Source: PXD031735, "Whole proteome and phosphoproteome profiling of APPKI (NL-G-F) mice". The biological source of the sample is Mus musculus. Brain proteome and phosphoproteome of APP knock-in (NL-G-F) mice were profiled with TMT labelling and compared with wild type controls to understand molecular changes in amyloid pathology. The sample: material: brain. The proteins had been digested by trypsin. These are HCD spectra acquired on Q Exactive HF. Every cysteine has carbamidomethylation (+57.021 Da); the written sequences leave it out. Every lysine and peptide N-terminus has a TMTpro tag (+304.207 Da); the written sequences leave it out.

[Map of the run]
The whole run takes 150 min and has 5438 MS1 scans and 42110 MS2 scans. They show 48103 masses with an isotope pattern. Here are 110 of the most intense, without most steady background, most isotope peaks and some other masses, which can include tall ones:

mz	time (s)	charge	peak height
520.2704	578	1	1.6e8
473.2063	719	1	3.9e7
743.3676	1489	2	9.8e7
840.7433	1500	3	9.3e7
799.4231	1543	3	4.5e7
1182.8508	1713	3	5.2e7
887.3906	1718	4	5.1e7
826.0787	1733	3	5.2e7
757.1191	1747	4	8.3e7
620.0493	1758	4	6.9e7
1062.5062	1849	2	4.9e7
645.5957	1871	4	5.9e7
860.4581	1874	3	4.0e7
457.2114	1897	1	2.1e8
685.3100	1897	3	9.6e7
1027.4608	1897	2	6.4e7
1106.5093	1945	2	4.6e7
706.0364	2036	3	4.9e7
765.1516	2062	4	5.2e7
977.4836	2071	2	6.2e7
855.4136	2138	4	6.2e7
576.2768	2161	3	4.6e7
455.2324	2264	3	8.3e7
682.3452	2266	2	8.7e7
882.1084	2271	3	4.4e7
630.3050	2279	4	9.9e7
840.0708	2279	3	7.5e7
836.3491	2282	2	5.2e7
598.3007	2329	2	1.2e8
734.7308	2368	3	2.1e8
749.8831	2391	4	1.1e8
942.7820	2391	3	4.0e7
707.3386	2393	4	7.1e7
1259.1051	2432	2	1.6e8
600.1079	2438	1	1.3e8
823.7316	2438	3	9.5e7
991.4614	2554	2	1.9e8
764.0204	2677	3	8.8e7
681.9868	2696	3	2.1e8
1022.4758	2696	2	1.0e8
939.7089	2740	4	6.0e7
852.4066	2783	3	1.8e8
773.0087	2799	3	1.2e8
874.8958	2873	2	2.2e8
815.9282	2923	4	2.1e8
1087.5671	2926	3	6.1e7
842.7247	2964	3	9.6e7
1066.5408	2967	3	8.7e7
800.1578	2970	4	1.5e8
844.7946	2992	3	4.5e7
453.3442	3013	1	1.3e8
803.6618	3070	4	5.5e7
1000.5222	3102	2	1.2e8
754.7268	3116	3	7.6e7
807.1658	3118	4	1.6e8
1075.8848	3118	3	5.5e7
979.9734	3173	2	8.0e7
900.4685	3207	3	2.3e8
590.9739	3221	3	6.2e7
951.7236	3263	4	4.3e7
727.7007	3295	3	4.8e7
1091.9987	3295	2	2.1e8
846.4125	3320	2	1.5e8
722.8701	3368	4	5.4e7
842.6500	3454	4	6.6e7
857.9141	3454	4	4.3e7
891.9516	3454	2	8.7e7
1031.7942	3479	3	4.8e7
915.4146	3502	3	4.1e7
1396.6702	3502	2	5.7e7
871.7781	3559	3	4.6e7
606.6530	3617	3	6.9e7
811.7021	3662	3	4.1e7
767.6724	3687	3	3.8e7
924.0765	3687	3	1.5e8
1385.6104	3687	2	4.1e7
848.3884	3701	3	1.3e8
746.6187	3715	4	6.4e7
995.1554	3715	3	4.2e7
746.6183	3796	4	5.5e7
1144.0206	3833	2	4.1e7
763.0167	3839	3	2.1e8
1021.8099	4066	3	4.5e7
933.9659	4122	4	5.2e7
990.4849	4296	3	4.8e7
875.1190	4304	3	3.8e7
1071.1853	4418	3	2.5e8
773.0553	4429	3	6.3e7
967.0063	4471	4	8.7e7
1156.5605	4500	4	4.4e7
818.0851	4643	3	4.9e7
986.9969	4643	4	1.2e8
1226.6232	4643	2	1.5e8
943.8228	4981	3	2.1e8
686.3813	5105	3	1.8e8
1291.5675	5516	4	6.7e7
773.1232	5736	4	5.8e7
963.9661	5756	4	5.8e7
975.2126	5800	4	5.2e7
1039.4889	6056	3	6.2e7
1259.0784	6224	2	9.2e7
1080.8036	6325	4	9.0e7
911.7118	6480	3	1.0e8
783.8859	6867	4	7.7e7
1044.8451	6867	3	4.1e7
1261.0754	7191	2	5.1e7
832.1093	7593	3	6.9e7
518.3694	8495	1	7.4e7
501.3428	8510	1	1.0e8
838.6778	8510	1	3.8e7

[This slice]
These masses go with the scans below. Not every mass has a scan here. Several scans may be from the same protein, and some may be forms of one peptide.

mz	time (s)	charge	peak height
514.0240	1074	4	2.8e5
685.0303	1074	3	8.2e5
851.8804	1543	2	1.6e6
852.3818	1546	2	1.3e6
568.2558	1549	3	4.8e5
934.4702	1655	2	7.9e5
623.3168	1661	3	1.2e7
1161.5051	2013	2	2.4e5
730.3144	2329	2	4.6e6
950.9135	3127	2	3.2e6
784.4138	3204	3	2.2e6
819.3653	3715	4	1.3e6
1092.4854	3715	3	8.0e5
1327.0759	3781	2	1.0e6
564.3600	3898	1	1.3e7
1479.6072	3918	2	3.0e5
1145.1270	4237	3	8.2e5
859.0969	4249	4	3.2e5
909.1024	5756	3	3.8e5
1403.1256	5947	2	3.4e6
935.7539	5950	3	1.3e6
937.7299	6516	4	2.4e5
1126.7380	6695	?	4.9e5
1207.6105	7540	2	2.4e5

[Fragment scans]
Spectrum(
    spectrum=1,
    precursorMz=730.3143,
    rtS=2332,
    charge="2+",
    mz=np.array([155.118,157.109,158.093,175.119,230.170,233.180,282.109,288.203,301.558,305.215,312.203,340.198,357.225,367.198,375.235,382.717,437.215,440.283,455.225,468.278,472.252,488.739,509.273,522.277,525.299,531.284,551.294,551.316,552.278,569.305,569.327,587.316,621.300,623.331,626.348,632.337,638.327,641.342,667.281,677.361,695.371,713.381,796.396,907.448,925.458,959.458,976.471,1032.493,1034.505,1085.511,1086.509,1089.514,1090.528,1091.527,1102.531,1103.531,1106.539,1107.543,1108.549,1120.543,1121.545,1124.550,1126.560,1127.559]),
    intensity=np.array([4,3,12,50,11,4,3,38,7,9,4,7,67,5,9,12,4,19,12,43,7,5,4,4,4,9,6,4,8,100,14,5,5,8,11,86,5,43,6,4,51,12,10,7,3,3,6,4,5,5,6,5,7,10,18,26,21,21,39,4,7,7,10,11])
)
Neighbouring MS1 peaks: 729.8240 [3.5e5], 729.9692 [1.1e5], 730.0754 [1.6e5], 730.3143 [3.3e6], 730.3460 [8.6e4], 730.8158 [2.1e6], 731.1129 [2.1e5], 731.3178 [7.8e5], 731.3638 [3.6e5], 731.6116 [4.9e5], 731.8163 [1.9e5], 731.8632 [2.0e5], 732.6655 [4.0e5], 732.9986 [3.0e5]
Interpreted peaks: 175.119 y1 +R | 288.203 y2 +L | 667.281 y5 +PDS(ph) | 468.278 b1 +Y | 569.327 b2 +T | 626.348 b3 +G | 157.109 y1-H2O | 158.093 y1-NH3 | 357.225 y3-H3PO4 | 472.252 y4-H3PO4 | 569.305 y5-H3PO4 | 551.316 b2-H2O | 695.371 b4-H3PO4 | 907.448 b6-H3PO4 | 440.283 a1 | 305.215 cleaved tag
Ranking:
* YTGS(ph)PDS(ph)LR (0.99)
Protein: Plexin-A4 (Plxna4, Q80UG2) (or a close relative)

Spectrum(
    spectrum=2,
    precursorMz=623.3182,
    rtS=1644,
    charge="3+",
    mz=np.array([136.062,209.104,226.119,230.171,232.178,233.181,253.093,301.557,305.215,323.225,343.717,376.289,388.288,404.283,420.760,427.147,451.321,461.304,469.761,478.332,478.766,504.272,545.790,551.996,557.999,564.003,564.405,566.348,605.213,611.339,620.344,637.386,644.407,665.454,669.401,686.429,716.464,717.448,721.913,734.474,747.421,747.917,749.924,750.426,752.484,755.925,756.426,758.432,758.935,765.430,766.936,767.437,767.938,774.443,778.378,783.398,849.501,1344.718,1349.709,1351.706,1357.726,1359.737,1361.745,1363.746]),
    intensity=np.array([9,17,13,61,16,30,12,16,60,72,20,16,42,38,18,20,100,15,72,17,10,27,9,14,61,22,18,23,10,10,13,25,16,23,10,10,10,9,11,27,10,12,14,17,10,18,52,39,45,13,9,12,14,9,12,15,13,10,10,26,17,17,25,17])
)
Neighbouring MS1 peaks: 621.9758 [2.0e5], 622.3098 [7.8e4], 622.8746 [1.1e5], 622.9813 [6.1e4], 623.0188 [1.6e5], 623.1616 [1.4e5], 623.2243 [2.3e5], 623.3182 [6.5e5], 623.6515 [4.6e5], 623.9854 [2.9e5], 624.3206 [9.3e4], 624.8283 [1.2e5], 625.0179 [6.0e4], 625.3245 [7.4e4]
Interpreted peaks: 451.321 y1 +K | 564.405 y2 +L | 665.454 y3 +T | 404.283 b1 +V | 461.304 b2 +G | 734.474 y4-H3PO4 | 849.501 y5-H3PO4 | 686.429 b4-H3PO4 | 343.717 b4-H3PO4++ | 469.761 b6-H3PO4++ | 376.289 a1 | 305.215 cleaved tag
Ranking:
* VGS(ph)RHDS(ph)TLK (0.95)
Protein: Monocarboxylate transporter 2 (Slc16a7, O70451)

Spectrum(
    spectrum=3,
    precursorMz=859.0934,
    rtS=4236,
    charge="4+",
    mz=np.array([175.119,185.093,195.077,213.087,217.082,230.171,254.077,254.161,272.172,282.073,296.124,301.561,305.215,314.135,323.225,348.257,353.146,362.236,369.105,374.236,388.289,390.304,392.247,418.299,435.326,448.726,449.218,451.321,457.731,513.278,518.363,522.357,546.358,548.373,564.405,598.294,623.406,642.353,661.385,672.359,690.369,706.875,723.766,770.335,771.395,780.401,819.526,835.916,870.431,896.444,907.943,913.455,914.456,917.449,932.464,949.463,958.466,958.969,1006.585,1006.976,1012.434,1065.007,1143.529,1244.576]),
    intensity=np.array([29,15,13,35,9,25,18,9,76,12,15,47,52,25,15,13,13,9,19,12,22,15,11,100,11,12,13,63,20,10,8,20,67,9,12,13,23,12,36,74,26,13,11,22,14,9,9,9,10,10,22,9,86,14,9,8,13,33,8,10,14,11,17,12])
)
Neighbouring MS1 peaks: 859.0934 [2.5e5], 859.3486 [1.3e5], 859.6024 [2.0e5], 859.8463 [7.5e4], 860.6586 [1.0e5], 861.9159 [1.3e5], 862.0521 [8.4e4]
Interpreted peaks: 175.119 y1 +R | 272.172 y2 +P | 770.335 y6 | 418.299 b1 +L | 546.358 b2 +Q | 661.385 b3 +D | 254.161 y2-H2O | 672.359 y6-H3PO4 | 598.294 y10-H3PO4++ | 932.464 b6-H3PO4 | 1012.434 b6-H2O | 390.304 a1 | 518.363 a2 | 296.124 internal PDT-H2O | 314.135 internal PDT | 305.215 cleaved tag
Ranking:
* LQDS(ph)SDPDTGSEEEVS(ph)SRLS(ph)PPHS(ph)PR (0.20)
* LQDS(ph)SDPDTGS(ph)EEEVSSRLS(ph)PPHS(ph)PR (0.10)
* LQDS(ph)SDPDT(ph)GSEEEVSSRLS(ph)PPHS(ph)PR (0.10)
* LQDSS(ph)DPDTGSEEEVS(ph)SRLS(ph)PPHS(ph)PR (0.05)
* something else (0.55)
The fragments leave the site open.
Protein: Rho guanine nucleotide exchange factor 2 (Arhgef2, Q60875), if the peptide is right

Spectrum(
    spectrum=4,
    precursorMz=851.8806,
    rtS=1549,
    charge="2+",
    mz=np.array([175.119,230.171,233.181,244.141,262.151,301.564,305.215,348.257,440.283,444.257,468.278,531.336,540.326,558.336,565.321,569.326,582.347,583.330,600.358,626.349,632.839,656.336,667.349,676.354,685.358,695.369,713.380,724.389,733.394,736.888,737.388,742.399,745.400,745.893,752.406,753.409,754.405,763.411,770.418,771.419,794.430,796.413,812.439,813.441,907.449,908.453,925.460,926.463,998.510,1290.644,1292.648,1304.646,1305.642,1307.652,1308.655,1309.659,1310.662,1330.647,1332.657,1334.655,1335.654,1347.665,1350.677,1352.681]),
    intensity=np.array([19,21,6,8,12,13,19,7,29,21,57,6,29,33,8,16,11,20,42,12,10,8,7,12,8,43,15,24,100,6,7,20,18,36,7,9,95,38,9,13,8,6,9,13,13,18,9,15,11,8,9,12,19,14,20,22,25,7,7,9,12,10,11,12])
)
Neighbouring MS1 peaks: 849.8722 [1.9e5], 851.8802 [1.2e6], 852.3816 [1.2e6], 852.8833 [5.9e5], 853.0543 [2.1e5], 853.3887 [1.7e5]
Relative to scan 1, this peptide measures about 243.13 Da heavier. Recurring here: that scan's b1, b2, b3 and y1. Shifted by that mass: scan 1's y2 to 531.336 (y4 here).
Interpreted peaks: 175.119 y1 +R | 262.151 y2 +S | 531.336 y4 +LR | 468.278 b1 +Y | 569.326 b2 +T | 626.349 b3 +G | 244.141 y2-H2O | 600.358 y5-H3PO4 | 812.439 y7-H3PO4 | 695.369 b4-H3PO4 | 907.449 b6-H3PO4 | 440.283 a1 | 305.215 cleaved tag
Ranking:
* YTGS(ph)PDS(ph)LRSR (0.80)
* YTGS(ph)PDSLRS(ph)R (0.15)
The fragments leave the site open.
Protein: Plexin-A4 (Plxna4, Q80UG2) (or a close relative)

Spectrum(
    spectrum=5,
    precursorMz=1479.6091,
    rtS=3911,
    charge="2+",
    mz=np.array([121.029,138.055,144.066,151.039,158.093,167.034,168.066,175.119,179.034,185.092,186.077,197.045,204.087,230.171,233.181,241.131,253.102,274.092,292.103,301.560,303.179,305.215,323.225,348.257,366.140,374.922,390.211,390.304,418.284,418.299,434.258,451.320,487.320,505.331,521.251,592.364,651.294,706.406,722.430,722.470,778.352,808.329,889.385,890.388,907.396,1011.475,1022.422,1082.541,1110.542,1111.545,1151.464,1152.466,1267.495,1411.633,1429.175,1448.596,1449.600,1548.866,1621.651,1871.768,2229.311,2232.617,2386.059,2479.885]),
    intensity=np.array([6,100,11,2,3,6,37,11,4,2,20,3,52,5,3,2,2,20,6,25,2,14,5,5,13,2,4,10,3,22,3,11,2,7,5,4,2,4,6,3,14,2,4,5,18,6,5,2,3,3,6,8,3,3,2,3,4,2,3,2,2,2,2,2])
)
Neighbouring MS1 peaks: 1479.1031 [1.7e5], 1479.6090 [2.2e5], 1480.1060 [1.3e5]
Interpreted peaks: 175.119 y1 +R | 303.179 y2 +Q | 390.211 y3 +S | 521.251 y4 +M | 778.352 y7 +GAE | 907.396 y8 +E | 1022.422 y9 +D | 1151.464 y10 +E | 418.299 b1 +L | 505.331 b2 +S | 592.364 b3 +S | 706.406 b4 +N | 158.093 y1-NH3 | 889.385 y8-H2O | 1448.596 y13-H3PO4 | 487.320 b2-H2O | 390.304 a1 | 305.215 cleaved tag | 890.388 y8-H2O isotope | 1152.466 y10 isotope | 1449.600 y13-H3PO4 isotope
Ranking:
* LSSNCSGVEGDVT(ph)DEDEGAEMSQR via the M+2 peak (0.55)
* LSSNCS(ph)GVEGDVTDEDEGAEMSQR via the M+2 peak (0.40)
The fragments leave the site open.
Protein: Inactive phospholipase C-like protein 2 (Plcl2, Q8K394)

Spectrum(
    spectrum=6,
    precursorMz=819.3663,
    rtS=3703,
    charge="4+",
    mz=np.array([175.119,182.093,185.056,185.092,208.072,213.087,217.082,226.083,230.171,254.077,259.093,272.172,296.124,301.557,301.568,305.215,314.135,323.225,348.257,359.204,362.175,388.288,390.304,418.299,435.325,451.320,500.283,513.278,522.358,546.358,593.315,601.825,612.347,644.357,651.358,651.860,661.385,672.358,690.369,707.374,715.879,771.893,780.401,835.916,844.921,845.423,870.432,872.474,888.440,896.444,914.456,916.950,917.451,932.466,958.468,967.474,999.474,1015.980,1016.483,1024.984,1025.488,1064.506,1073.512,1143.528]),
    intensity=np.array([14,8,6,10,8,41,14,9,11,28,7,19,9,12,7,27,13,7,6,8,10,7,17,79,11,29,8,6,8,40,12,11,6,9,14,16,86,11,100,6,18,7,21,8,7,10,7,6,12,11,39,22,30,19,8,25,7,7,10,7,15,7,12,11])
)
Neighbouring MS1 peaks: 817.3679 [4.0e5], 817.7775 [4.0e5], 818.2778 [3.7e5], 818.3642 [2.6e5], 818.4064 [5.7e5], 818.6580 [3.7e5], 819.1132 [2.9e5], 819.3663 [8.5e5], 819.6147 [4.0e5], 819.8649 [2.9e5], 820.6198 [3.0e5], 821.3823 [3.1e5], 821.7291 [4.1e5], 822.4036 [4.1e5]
Interpreted peaks: 175.119 y1 +R | 272.172 y2 +P | 359.204 y3 +S | 593.315 y5 +PH | 690.369 y6 +P | 418.299 b1 +L | 546.358 b2 +Q | 661.385 b3 +D | 672.358 y6-H2O | 872.474 y8-H3PO4 | 601.825 y11-H3PO4++ | 651.358 y12-H3PO4++ | 715.879 y13-H3PO4++ | 780.401 y14-H3PO4++ | 844.921 y15-H3PO4++ | 888.440 y16-H3PO4++ | 916.950 y17-H3PO4++ | 967.474 y18-H3PO4++ | 1024.984 y19-H3PO4++ | 1073.512 y20-H3PO4++ | 644.357 b3-NH3 | 932.466 b6-H3PO4 | 390.304 a1 | 185.092 internal SP | 213.087 internal DP | 217.082 internal DT | 259.093 internal EE | 296.124 internal PDT-H2O | 314.135 internal PDT | 305.215 cleaved tag | 651.860 y12-H3PO4++ isotope | 845.423 y15-H3PO4++ isotope | 917.451 y17-H3PO4++ isotope | 1025.488 y19-H3PO4++ isotope
Ranking:
* LQDSS(ph)DPDTGSEEEVSSRLS(ph)PPHSPR via the M+1 peak (0.50)
* LQDS(ph)SDPDTGSEEEVSSRLS(ph)PPHSPR via the M+1 peak (0.45)
The fragments leave the site open.
Protein: Rho guanine nucleotide exchange factor 2 (Arhgef2, Q60875)

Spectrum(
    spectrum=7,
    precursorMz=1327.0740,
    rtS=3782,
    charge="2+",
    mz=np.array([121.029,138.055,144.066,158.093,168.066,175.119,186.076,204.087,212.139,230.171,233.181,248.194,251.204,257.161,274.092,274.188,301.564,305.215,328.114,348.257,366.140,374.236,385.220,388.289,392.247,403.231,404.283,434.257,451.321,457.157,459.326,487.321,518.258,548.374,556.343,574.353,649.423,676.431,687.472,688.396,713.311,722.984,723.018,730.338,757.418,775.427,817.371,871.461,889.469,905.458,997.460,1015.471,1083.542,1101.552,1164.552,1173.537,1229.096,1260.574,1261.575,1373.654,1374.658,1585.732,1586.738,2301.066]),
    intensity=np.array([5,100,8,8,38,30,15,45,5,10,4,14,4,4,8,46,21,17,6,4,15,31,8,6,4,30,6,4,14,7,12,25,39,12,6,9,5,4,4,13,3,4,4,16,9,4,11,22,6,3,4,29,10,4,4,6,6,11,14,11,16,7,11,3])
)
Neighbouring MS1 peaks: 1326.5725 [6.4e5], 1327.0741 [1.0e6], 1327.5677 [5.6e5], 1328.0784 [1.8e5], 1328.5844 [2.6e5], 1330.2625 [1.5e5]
Interpreted peaks: 175.119 y1 +R | 274.188 y2 +V | 403.231 y3 +E | 518.258 y4 +D | 730.338 y6 +PD | 817.371 y7 +S | 1015.471 y9 +PT | 1173.537 y11 +GT | 392.247 b1 +S | 158.093 y1-NH3 | 257.161 y2-NH3 | 385.220 y3-H2O | 713.311 y6-NH3 | 997.460 y9-H2O | 487.321 b2-H2O | 574.353 b3-H3PO4 | 688.396 b4-H3PO4 | 775.427 b5-H3PO4 | 889.469 b6-H3PO4 | 1101.552 b8-H3PO4 | 328.114 internal PDD | 457.157 internal PDDE | 305.215 cleaved tag
Ranking:
* SLS(ph)NSNPDIS(ph)GTPTSPDDEVR via the M+1 peak (0.25)
* S(ph)LSNSNPDIS(ph)GTPTSPDDEVR via the M+1 peak (0.20)
* SLS(ph)NS(ph)NPDISGTPTSPDDEVR via the M+1 peak (0.20)
* S(ph)LSNS(ph)NPDISGTPTSPDDEVR via the M+1 peak (0.15)
* something else (0.20)
The fragments leave the site open.
Protein: Dedicator of cytokinesis protein 7 (Dock7, Q8R1A4)

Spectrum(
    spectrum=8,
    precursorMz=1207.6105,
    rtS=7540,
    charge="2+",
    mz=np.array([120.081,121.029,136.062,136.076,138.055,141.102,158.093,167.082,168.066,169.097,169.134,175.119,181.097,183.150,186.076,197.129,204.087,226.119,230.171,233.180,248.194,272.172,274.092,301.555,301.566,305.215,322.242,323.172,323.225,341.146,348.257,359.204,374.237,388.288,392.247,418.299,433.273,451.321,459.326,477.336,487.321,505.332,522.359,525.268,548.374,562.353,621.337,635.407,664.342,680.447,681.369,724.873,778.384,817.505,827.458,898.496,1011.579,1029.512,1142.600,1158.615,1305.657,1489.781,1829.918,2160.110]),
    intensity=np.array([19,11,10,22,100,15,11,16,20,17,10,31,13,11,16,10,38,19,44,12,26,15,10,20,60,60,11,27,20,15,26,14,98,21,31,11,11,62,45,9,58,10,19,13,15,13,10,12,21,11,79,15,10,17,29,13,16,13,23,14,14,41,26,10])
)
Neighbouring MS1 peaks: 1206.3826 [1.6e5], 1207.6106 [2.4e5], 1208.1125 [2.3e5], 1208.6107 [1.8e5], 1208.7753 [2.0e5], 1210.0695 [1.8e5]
Interpreted peaks: 175.119 y1 +R | 359.204 y3 +PS | 681.369 y6 +PPQ | 1029.512 y9 +SFN | 1142.600 y10 +L | 1305.657 y11 +Y | 1489.781 y13 +AL | 1829.918 y17 | 158.093 y1-NH3 | 778.384 y7-NH3 | 487.321 b2-H3PO4 | 664.342 b3-H2O | 827.458 b6-H3PO4 | 898.496 b7-H3PO4 | 1011.579 b8-H3PO4 | 1158.615 p-H3PO4++ | 226.119 internal PAG | 323.172 internal PPQ | 341.146 internal PAGD | 525.268 internal PAGDAL | 120.081 immonium F | 136.076 immonium Y | 305.215 cleaved tag
Ranking:
* S(ph)LPAGDALYLSFNPPQPSR (0.99)
Protein: Rho guanine nucleotide exchange factor 2 (Arhgef2, Q60875)

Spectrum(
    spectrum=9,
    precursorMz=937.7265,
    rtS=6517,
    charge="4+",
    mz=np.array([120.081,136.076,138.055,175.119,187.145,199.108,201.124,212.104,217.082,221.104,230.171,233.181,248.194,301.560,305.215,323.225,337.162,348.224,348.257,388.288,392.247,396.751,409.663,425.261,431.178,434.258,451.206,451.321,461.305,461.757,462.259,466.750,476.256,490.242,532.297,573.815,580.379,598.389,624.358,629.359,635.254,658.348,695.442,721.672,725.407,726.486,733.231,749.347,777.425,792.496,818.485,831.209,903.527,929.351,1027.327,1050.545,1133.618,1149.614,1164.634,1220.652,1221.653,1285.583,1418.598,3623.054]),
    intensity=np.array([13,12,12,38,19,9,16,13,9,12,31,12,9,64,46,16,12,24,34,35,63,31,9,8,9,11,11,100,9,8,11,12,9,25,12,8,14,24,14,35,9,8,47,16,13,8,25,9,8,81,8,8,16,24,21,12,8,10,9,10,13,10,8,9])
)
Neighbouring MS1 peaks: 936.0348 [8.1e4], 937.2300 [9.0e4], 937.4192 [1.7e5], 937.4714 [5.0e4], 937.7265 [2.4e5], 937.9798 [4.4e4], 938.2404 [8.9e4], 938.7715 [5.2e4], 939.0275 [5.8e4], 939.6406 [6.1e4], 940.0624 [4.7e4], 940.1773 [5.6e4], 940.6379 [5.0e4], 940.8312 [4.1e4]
Interpreted peaks: 451.321 y1 +K | 598.389 y2 +F | 695.442 y3 +P | 348.224 y3++ | 792.496 y4 +P | 396.751 y4++ | 1164.634 y7 +QDE | 392.247 b1 +S | 580.379 y2-H2O | 903.527 y5-H2O | 573.815 y7-H2O++ | 629.359 b4-H3PO4 | 532.297 b8-H3PO4++ | 461.305 a2 | 818.485 internal THFK | 120.081 immonium F | 305.215 cleaved tag
Ranking:
* SPAS(ph)PSHLTHFKPLT(ph)PDQDEPPFK via the M+2 peak (0.45)
* SPAS(ph)PSHLT(ph)HFKPLTPDQDEPPFK via the M+2 peak (0.30)
* SPAS(ph)PS(ph)HLTHFKPLTPDQDEPPFK via the M+2 peak (0.10)
* something else (0.15)
The fragments leave the site open.
Protein: 1-phosphatidylinositol 3-phosphate 5-kinase (Pikfyve, Q9Z1T6), if the peptide is right

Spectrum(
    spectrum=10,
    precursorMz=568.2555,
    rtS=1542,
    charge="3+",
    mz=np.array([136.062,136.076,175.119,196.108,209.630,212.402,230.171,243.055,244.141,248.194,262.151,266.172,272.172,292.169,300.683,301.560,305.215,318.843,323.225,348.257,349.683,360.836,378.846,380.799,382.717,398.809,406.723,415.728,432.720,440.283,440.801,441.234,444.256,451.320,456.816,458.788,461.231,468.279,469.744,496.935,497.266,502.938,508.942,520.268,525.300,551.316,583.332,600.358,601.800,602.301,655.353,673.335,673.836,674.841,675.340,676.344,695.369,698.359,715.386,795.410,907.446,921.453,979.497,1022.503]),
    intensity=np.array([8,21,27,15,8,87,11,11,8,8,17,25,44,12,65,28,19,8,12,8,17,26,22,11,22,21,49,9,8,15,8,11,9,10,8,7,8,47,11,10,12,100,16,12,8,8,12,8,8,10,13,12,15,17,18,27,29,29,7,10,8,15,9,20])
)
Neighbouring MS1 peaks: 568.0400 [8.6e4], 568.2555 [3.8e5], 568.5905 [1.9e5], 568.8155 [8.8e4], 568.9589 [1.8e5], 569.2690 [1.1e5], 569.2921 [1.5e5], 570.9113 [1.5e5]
Interpreted peaks: 175.119 y1 +R | 262.151 y2 +S | 209.630 y3++ +R | 266.172 y4++ +L | 468.279 b1 +Y | 244.141 y2-H2O | 600.358 y5-H3PO4 | 300.683 y5-H3PO4++ | 715.386 y6-H3PO4 | 406.723 y7-H3PO4++ | 551.316 b2-H2O | 695.369 b4-H3PO4 | 907.446 b6-H3PO4 | 440.283 a1 | 136.076 immonium Y | 305.215 cleaved tag
Ranking:
* YTGS(ph)PDS(ph)LRSR (0.85)
* YT(ph)GSPDS(ph)LRSR (0.10)
The fragments leave the site open.
Protein: Plexin-A4 (Plxna4, Q80UG2) (or a close relative)

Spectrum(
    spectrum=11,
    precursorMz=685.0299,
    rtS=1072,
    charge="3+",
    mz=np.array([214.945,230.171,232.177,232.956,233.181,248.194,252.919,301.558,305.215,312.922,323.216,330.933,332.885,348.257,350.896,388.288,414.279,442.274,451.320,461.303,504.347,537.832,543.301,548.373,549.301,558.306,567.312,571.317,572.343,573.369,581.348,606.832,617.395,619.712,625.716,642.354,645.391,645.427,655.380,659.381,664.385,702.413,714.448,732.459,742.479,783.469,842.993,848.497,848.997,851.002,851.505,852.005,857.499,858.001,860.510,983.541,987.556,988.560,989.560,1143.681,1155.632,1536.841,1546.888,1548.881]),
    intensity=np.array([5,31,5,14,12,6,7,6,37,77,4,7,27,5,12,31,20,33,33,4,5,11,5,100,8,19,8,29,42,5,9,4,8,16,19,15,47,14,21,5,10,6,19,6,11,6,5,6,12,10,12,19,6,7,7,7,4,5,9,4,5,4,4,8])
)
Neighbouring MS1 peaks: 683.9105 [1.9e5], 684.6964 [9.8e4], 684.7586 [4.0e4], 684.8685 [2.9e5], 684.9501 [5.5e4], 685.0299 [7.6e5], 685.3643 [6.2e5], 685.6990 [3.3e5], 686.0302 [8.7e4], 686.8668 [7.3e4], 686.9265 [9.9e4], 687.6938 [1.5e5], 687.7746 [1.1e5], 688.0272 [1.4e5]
Interpreted peaks: 451.320 y1 +K | 548.373 y2 +P | 442.274 b1 +H | 571.317 b2 +E | 642.354 b3 +A | 537.832 b4++ +K | 617.395 y3-H3PO4 | 714.448 y4-H3PO4 | 1143.681 b5-H3PO4 | 572.343 b5-H3PO4++ | 414.279 a1 | 305.215 cleaved tag
Ranking:
* HEAKS(ph)PS(ph)PK (0.99)
Protein: Opioid growth factor receptor (Ogfr, Q99PG2)

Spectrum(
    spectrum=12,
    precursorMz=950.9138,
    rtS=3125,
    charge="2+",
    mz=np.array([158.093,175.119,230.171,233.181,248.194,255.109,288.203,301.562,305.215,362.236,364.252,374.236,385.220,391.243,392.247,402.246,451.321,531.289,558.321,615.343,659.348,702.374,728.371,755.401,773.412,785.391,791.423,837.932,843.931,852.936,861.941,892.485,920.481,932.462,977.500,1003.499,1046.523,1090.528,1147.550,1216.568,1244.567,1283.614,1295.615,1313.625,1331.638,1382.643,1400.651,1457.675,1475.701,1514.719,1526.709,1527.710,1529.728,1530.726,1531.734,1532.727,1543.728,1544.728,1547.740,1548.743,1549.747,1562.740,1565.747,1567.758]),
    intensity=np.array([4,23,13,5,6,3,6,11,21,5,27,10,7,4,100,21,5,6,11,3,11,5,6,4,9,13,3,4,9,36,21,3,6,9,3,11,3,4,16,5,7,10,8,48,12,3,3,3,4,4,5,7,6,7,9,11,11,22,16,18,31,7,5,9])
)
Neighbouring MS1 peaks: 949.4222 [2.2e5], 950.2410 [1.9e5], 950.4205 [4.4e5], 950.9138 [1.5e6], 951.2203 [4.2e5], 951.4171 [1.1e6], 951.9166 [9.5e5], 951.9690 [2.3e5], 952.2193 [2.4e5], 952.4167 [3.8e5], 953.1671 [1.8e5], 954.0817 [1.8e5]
Interpreted peaks: 175.119 y1 +R | 288.203 y2 +L | 402.246 y3 +N | 531.289 y4 +E | 659.348 y5 +Q | 158.093 y1-NH3 | 385.220 y3-NH3 | 728.371 y6-H3PO4 | 785.391 y7-H3PO4 | 932.462 y8-H3PO4 | 1003.499 y9-H3PO4 | 1090.528 y10-H3PO4 | 1147.550 y11-H3PO4 | 1331.638 y13-H3PO4 | 558.321 b3-H3PO4 | 615.343 b4-H3PO4 | 702.374 b5-H3PO4 | 773.412 b6-H3PO4 | 920.481 b7-H3PO4 | 977.500 b8-H3PO4 | 305.215 cleaved tag
Ranking:
* S(ph)PSGSAFGS(ph)QENLR (0.70)
* SPS(ph)GSAFGS(ph)QENLR (0.30)
The fragments leave the site open.
Protein: Dedicator of cytokinesis protein 7 (Dock7, Q8R1A4)

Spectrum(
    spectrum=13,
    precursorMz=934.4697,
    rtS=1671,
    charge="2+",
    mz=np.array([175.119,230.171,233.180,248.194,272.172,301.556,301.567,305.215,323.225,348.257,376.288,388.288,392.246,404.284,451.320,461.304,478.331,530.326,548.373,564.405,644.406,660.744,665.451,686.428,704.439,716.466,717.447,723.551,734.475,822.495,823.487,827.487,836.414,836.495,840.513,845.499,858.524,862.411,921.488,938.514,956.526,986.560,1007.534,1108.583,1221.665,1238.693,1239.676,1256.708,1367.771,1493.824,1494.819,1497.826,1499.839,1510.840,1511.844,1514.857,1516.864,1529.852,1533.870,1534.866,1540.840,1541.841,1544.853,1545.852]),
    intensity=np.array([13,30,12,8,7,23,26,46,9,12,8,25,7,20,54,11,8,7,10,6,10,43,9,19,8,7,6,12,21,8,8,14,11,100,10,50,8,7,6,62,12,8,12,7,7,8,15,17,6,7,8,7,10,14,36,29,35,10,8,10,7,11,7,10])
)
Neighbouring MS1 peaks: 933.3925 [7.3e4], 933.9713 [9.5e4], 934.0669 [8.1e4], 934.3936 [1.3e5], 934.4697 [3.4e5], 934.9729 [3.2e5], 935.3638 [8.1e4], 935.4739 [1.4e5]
Same neutral mass as scan 2, at another charge and at about the same time. Recurring here: that scan's b1, b2, y1, y2 and y3.
Interpreted peaks: 451.320 y1 +K | 564.405 y2 +L | 665.451 y3 +T | 404.284 b1 +V | 461.304 b2 +G | 734.475 y4-H3PO4 | 986.560 y6-H3PO4 | 530.326 b3-H3PO4 | 686.428 b4-H3PO4 | 823.487 b5-H3PO4 | 938.514 b6-H3PO4 | 376.288 a1 | 305.215 cleaved tag
Ranking:
* VGS(ph)RHDS(ph)TLK (0.95)
Protein: Monocarboxylate transporter 2 (Slc16a7, O70451)

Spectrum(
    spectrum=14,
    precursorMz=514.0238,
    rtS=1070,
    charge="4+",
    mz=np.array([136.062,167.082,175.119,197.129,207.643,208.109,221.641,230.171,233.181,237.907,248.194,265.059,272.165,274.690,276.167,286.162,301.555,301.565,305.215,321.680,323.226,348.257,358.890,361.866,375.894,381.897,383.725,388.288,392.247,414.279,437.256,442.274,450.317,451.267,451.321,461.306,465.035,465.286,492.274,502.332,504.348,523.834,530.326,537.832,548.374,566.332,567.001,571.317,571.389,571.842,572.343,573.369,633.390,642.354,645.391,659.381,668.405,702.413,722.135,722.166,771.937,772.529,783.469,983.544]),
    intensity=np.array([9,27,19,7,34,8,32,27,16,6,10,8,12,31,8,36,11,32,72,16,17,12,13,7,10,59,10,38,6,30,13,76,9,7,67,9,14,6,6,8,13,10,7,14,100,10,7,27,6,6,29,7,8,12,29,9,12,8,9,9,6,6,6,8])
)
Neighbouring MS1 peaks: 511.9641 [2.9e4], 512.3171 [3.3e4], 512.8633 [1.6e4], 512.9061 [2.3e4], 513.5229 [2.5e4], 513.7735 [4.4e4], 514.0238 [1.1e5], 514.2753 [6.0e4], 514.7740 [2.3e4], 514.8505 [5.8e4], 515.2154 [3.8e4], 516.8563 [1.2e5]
The same neutral mass as scan 11, at another charge and at about the same time. The peaks in common include scan 11's b1, b2, b3, b4++, y1 and y2.
Interpreted peaks: 451.321 y1 +K | 548.374 y2 +P | 274.690 y2++ | 442.274 b1 +H | 221.641 b1++ | 571.317 b2 +E | 286.162 b2++ | 642.354 b3 +A | 321.680 b3++ | 537.832 b4++ +K | 358.890 b4+++ | 572.343 b5-H3PO4++ | 414.279 a1 | 265.059 internal S(ph)P | 504.348 internal AK | 633.390 internal EAK | 305.215 cleaved tag
Ranking:
* HEAKS(ph)PS(ph)PK (0.99)
Protein: Opioid growth factor receptor (Ogfr, Q99PG2)

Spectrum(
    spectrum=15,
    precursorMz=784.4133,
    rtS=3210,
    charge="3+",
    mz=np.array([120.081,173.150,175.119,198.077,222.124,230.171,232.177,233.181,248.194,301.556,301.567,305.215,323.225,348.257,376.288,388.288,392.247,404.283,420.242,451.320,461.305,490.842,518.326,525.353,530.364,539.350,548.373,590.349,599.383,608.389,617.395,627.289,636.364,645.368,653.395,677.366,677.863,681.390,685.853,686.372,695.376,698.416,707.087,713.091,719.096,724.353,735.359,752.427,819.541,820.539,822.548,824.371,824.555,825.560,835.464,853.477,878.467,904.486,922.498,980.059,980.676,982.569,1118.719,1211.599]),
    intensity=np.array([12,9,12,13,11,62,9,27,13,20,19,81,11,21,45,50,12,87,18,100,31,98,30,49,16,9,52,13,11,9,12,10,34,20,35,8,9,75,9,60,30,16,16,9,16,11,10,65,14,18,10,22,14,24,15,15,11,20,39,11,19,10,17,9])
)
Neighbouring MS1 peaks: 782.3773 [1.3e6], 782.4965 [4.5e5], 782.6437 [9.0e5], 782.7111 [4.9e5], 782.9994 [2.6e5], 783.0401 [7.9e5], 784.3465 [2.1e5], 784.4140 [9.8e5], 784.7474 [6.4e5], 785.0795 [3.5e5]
Interpreted peaks: 451.320 y1 +K | 980.676 y3 +PK | 490.842 y3++ | 404.283 b1 +V | 461.305 b2 +G | 518.326 b3 +G | 681.390 b4 +Y | 752.427 b5 +A | 853.477 b6 +T | 525.353 y4-H3PO4++ | 617.395 y6-H3PO4++ | 835.464 b6-H2O | 922.498 b7-H3PO4 | 376.288 a1 | 653.395 a4 | 530.364 internal PK | 305.215 cleaved tag
Ranking:
* VGGYATS(ph)PSS(ph)PKK (0.90)
Protein: Isoform 3 of Echinoderm microtubule-associated protein-like 2 (Eml2, Q7TNG5-3)

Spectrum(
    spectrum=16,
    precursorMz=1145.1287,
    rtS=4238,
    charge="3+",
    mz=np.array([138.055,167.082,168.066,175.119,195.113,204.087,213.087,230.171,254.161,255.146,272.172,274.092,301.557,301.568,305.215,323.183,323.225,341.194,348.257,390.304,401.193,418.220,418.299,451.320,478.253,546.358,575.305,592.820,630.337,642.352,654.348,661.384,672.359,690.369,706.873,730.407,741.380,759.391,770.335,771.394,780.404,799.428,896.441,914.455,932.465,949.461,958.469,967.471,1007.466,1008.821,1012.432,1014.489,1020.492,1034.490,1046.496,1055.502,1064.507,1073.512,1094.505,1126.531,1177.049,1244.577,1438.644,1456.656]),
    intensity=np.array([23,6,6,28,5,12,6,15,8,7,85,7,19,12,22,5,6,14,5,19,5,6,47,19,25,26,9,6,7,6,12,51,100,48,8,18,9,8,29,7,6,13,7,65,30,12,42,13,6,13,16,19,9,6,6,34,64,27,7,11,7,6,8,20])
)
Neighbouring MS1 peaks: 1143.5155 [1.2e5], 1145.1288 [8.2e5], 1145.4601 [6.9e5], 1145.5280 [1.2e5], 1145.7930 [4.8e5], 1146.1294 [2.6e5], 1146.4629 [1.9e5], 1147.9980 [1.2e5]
Interpreted peaks: 175.119 y1 +R | 272.172 y2 +P | 770.335 y6 | 418.299 b1 +L | 546.358 b2 +Q | 661.384 b3 +D | 254.161 y2-H2O | 255.146 y2-NH3 | 341.194 y3-H3PO4 | 478.253 y4-H3PO4 | 575.305 y5-H3PO4 | 672.359 y6-H3PO4 | 759.391 y7-H3PO4 | 780.404 y14-H3PO4++ | 730.407 b4-H3PO4 | 932.465 b6-H3PO4 | 1012.432 b6-H2O | 390.304 a1 | 195.113 internal PP | 213.087 internal DP | 305.215 cleaved tag
Ranking:
* LQDS(ph)SDPDT(ph)GS(ph)EEEVSSRLSPPHS(ph)PR (0.15)
* LQDS(ph)S(ph)DPDTGS(ph)EEEVSSRLSPPHS(ph)PR (0.05)
* LQDS(ph)SDPDTGS(ph)EEEVSS(ph)RLSPPHS(ph)PR (0.05)
* LQDS(ph)SDPDTGSEEEVS(ph)S(ph)RLSPPHS(ph)PR (0.05)
* something else (0.70)
The fragments leave the site open.
Protein: Rho guanine nucleotide exchange factor 2 (Arhgef2, Q60875), if the peptide is right

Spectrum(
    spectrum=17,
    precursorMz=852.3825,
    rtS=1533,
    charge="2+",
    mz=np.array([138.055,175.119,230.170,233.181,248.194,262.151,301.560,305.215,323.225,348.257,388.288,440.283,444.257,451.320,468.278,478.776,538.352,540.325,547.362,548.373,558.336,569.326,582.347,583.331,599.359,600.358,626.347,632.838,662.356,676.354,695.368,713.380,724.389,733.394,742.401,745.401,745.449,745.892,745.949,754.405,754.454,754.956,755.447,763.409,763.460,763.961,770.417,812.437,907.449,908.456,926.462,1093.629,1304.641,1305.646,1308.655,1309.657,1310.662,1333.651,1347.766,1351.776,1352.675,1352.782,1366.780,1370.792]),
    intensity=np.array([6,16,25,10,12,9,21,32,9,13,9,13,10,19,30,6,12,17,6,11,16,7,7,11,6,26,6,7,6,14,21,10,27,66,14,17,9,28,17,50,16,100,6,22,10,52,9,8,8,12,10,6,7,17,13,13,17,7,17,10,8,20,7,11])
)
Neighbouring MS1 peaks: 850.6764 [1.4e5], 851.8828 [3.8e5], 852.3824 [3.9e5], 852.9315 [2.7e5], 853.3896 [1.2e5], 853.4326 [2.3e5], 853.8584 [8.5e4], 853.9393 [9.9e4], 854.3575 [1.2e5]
Interpreted peaks: 175.119 y1 +R | 262.151 y2 +S | 468.278 b1 +Y | 569.326 b2 +T | 626.347 b3 +G | 600.358 y5-H3PO4 | 812.437 y7-H3PO4 | 695.368 b4-H3PO4 | 907.449 b6-H3PO4 | 440.283 a1 | 305.215 cleaved tag | 908.456 b6-H3PO4 isotope
Ranking:
* YTGS(ph)PDS(ph)LRSR via the M+1 peak (0.75)
* YTGS(ph)PDSLRS(ph)R via the M+1 peak (0.15)
The fragments leave the site open.
Protein: Plexin-A4 (Plxna4, Q80UG2) (or a close relative)

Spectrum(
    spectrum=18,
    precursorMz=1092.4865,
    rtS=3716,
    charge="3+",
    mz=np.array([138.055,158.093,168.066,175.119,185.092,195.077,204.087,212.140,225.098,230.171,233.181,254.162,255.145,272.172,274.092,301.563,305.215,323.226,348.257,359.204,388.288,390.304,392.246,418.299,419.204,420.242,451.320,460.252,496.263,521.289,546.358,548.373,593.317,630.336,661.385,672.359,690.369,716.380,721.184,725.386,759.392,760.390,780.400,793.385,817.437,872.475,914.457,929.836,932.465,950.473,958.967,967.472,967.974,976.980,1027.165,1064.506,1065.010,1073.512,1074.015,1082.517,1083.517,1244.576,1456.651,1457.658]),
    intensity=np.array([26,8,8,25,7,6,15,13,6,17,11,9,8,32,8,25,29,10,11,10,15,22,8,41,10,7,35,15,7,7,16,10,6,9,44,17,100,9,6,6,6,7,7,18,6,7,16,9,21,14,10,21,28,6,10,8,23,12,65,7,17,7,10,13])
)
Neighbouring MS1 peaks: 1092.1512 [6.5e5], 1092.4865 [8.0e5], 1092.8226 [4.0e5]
Interpreted peaks: 175.119 y1 +R | 272.172 y2 +P | 359.204 y3 +S | 496.263 y4 +H | 593.317 y5 +P | 690.369 y6 +P | 418.299 b1 +L | 546.358 b2 +Q | 661.385 b3 +D | 158.093 y1-NH3 | 254.162 y2-H2O | 255.145 y2-NH3 | 672.359 y6-H2O | 759.392 y7-H3PO4 | 872.475 y8-H3PO4 | 780.400 y14-H3PO4++ | 967.472 y18-H3PO4++ | 1073.512 y20-H3PO4++ | 817.437 b5-H3PO4 | 932.465 b6-H3PO4 | 390.304 a1 | 185.092 internal SP | 225.098 internal HS | 419.204 internal PPHS | 305.215 cleaved tag | 760.390 y7-H3PO4 isotope | 967.974 y18-H3PO4++ isotope | 1074.015 y20-H3PO4++ isotope
Ranking:
* LQDSS(ph)DPDTGSEEEVSSRLS(ph)PPHSPR via the M+2 peak (0.70)
* LQDS(ph)SDPDTGSEEEVSSRLS(ph)PPHSPR via the M+2 peak (0.20)
The fragments leave the site open.
Protein: Rho guanine nucleotide exchange factor 2 (Arhgef2, Q60875)

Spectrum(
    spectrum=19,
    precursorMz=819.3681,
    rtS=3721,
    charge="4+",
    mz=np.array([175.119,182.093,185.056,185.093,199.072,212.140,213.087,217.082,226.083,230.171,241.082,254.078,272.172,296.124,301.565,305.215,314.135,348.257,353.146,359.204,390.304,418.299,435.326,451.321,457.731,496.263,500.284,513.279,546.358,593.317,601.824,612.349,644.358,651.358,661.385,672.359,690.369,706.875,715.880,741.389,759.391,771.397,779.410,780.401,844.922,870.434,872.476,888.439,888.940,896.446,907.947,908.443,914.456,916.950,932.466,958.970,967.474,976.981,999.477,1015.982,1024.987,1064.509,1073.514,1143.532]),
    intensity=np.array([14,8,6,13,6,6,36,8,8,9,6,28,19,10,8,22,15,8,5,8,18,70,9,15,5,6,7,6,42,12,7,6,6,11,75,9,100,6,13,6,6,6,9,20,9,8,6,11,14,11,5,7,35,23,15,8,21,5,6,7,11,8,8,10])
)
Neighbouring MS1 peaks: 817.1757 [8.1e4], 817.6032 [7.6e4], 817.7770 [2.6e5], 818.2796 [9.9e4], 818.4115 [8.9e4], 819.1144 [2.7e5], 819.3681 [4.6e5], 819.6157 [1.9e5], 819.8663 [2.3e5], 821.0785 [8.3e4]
Interpreted peaks: 175.119 y1 +R | 272.172 y2 +P | 359.204 y3 +S | 496.263 y4 +H | 593.317 y5 +P | 690.369 y6 +P | 418.299 b1 +L | 546.358 b2 +Q | 661.385 b3 +D | 672.359 y6-H2O | 759.391 y7-H3PO4 | 872.476 y8-H3PO4 | 601.824 y11-H3PO4++ | 651.358 y12-H3PO4++ | 715.880 y13-H3PO4++ | 780.401 y14-H3PO4++ | 844.922 y15-H3PO4++ | 888.439 y16-H3PO4++ | 916.950 y17-H3PO4++ | 967.474 y18-H3PO4++ | 1024.987 y19-H3PO4++ | 1073.514 y20-H3PO4++ | 644.358 b3-NH3 | 932.466 b6-H3PO4 | 390.304 a1 | 185.093 internal SP | 199.072 internal DT-H2O | 213.087 internal DP | 217.082 internal DT | 296.124 internal PDT-H2O | 314.135 internal PDT | 305.215 cleaved tag | 888.940 y16-H3PO4++ isotope
Ranking:
* LQDSS(ph)DPDTGSEEEVSSRLS(ph)PPHSPR via the M+1 peak (0.50)
* LQDS(ph)SDPDTGSEEEVSSRLS(ph)PPHSPR via the M+1 peak (0.45)
The fragments leave the site open.
Protein: Rho guanine nucleotide exchange factor 2 (Arhgef2, Q60875)

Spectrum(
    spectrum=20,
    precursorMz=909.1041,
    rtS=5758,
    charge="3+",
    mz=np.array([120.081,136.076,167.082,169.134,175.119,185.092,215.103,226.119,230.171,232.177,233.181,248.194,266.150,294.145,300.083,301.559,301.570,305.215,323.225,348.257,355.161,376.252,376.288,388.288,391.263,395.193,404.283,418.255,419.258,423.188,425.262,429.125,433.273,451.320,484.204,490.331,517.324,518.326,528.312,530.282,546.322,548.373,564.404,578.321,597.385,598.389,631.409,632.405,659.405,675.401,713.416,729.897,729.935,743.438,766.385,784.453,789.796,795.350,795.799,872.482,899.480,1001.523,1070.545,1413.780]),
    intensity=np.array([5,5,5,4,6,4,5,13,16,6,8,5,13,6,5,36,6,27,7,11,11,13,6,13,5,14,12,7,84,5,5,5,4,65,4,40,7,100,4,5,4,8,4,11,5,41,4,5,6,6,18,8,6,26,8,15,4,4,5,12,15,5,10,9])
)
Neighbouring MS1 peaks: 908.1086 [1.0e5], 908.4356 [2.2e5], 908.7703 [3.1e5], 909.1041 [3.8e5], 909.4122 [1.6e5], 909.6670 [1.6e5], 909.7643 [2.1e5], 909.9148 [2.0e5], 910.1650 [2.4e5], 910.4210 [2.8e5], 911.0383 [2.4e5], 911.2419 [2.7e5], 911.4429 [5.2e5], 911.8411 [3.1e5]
Interpreted peaks: 451.320 y1 +K | 598.389 y2 +F | 713.416 y3 +D | 784.453 y4 +A | 899.480 y5 +D | 419.258 b1 +N | 518.326 b2 +V | 743.438 b4 +PQ | 872.482 b5 +E | 1001.523 b6 +E | 1070.545 b7-H3PO4 | 391.263 a1 | 490.331 a2 | 215.103 internal DV | 226.119 internal PQ | 355.161 internal PQE | 484.204 internal PQEE | 120.081 immonium F | 305.215 cleaved tag
Ranking:
* NVPQEES(ph)LEDSDVDADFK (0.70)
* NVPQEESLEDS(ph)DVDADFK (0.20)
The fragments leave the site open.
Protein: Importin subunit alpha-4 (Kpna3, O35344)

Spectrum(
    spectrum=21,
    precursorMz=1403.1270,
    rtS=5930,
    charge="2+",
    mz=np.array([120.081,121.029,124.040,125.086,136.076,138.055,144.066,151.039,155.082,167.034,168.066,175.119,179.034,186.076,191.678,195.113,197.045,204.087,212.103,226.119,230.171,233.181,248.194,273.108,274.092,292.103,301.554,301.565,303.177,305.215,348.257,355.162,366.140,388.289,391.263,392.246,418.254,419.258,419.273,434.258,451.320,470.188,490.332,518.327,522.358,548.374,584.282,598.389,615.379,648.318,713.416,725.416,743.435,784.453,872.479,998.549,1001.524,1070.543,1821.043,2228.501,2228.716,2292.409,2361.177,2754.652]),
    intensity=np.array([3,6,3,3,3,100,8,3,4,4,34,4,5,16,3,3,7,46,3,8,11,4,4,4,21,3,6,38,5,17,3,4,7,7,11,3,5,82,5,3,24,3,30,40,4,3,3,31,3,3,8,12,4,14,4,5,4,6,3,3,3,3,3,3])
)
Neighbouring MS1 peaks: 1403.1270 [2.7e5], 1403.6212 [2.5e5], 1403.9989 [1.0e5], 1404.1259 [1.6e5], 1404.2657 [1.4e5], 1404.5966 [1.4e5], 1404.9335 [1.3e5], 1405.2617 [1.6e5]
Interpreted peaks: 451.320 y1 +K | 598.389 y2 +F | 713.416 y3 +D | 784.453 y4 +A | 998.549 y6 +VD | 419.258 b1 +N | 518.327 b2 +V | 615.379 b3 +P | 743.435 b4 +Q | 872.479 b5 +E | 1001.524 b6 +E | 1070.543 b7-H3PO4 | 391.263 a1 | 490.332 a2 | 355.162 internal PQE | 120.081 immonium F | 305.215 cleaved tag
Ranking:
* NVPQEES(ph)LEDS(ph)DVDADFK (0.99)
Protein: Importin subunit alpha-4 (Kpna3, O35344)

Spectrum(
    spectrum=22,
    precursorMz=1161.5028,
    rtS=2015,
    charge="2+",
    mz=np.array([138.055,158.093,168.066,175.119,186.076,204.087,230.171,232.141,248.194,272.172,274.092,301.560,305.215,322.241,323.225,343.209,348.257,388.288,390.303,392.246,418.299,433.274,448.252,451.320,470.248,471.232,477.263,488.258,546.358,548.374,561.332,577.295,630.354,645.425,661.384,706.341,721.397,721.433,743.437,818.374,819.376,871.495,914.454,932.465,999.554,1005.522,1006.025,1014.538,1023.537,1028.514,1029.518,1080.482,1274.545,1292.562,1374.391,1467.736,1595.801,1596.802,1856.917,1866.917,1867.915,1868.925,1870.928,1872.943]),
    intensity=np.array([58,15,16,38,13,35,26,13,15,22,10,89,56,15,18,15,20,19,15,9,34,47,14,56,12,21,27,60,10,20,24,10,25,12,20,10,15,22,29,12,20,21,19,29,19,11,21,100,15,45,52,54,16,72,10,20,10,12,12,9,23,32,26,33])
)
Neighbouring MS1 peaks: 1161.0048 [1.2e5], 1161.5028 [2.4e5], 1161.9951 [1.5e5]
Interpreted peaks: 175.119 y1 +R | 448.252 y4 +VSS | 577.295 y5 +E | 706.341 y6 +E | 1080.482 y10 | 1292.562 y12 +PD | 418.299 b1 +L | 546.358 b2 +Q | 661.384 b3 +D | 158.093 y1-NH3 | 1274.545 y12-H2O | 932.465 b6-H3PO4 | 1029.518 b7-H3PO4 | 390.303 a1 | 305.215 cleaved tag
Ranking:
* LQDS(ph)SDPDTGSEEEVSSR (0.55)
* LQDSS(ph)DPDTGSEEEVSSR (0.45)
The fragments leave the site open.
Protein: Rho guanine nucleotide exchange factor 2 (Arhgef2, Q60875)

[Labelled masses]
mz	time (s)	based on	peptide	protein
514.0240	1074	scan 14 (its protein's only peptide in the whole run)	HEAKS(ph)PS(ph)PK	Ogfr (rests on one peptide)
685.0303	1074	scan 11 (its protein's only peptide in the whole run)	HEAKS(ph)PS(ph)PK	Ogfr (rests on one peptide)
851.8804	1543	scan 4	YTGS(ph)PDS(ph)LRSR (site uncertain)	Plxna4 (or a close relative)
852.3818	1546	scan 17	YTGS(ph)PDS(ph)LRSR via the M+1 peak (site uncertain)	Plxna4 (or a close relative)
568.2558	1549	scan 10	YTGS(ph)PDS(ph)LRSR (site uncertain)	Plxna4 (or a close relative)
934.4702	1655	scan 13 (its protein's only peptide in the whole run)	VGS(ph)RHDS(ph)TLK	Slc16a7 (rests on one peptide)
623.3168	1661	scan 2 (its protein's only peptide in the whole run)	VGS(ph)RHDS(ph)TLK	Slc16a7 (rests on one peptide)
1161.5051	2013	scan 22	LQDS(ph)SDPDTGSEEEVSSR (site uncertain)	Arhgef2
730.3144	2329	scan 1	YTGS(ph)PDS(ph)LR	Plxna4 (or a close relative)
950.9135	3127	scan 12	S(ph)PSGSAFGS(ph)QENLR (site uncertain)	Dock7
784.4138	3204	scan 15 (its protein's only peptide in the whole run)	VGGYATS(ph)PSS(ph)PKK	Eml2 (rests on one peptide)
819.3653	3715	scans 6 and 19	LQDSS(ph)DPDTGSEEEVSSRLS(ph)PPHSPR via the M+1 peak (site uncertain)	Arhgef2
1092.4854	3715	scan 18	LQDSS(ph)DPDTGSEEEVSSRLS(ph)PPHSPR via the M+2 peak (site uncertain)	Arhgef2
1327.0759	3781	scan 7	SLS(ph)NSNPDIS(ph)GTPTSPDDEVR via the M+1 peak (site uncertain)	Dock7
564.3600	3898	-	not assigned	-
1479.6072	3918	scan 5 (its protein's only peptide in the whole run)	LSSNCSGVEGDVT(ph)DEDEGAEMSQR via the M+2 peak (site uncertain)	Plcl2 (rests on one peptide)
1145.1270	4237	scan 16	LQDS(ph)SDPDT(ph)GS(ph)EEEVSSRLSPPHS(ph)PR (only a guess)	Arhgef2, if the peptide is right
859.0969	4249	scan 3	LQDS(ph)SDPDTGSEEEVS(ph)SRLS(ph)PPHS(ph)PR (only a guess)	Arhgef2, if the peptide is right
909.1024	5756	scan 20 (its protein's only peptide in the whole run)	NVPQEES(ph)LEDSDVDADFK (site uncertain)	Kpna3 (rests on one peptide)
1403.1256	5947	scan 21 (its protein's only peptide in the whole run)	NVPQEES(ph)LEDS(ph)DVDADFK	Kpna3 (rests on one peptide)
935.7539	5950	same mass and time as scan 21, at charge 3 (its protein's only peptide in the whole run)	NVPQEES(ph)LEDS(ph)DVDADFK	Kpna3 (rests on one peptide)
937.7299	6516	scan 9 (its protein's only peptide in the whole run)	SPAS(ph)PSHLTHFKPLT(ph)PDQDEPPFK via the M+2 peak (only a guess)	Pikfyve, if the peptide is right (rests on one peptide)
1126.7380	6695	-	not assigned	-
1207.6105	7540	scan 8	S(ph)LPAGDALYLSFNPPQPSR	Arhgef2

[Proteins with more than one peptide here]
- Scans 1, 4, 10 and 17: 2 peptides of Plexin-A4 (Plxna4, Q80UG2). These scans cover residues 1626-1636 of its 1893 residues. Each could also come from a close relative.
- Scans 6, 8, 18, 19 and 22: 3 peptides of Rho guanine nucleotide exchange factor 2 (Arhgef2, Q60875). These scans cover residues 885-903 and 936-961 of its 985 residues. Scans 3 and 16 may belong here too.
- Scans 7 and 12: 2 peptides of Dedicator of cytokinesis protein 7 (Dock7, Q8R1A4). These scans cover residues 896-916 and 1420-1433 of its 2130 residues.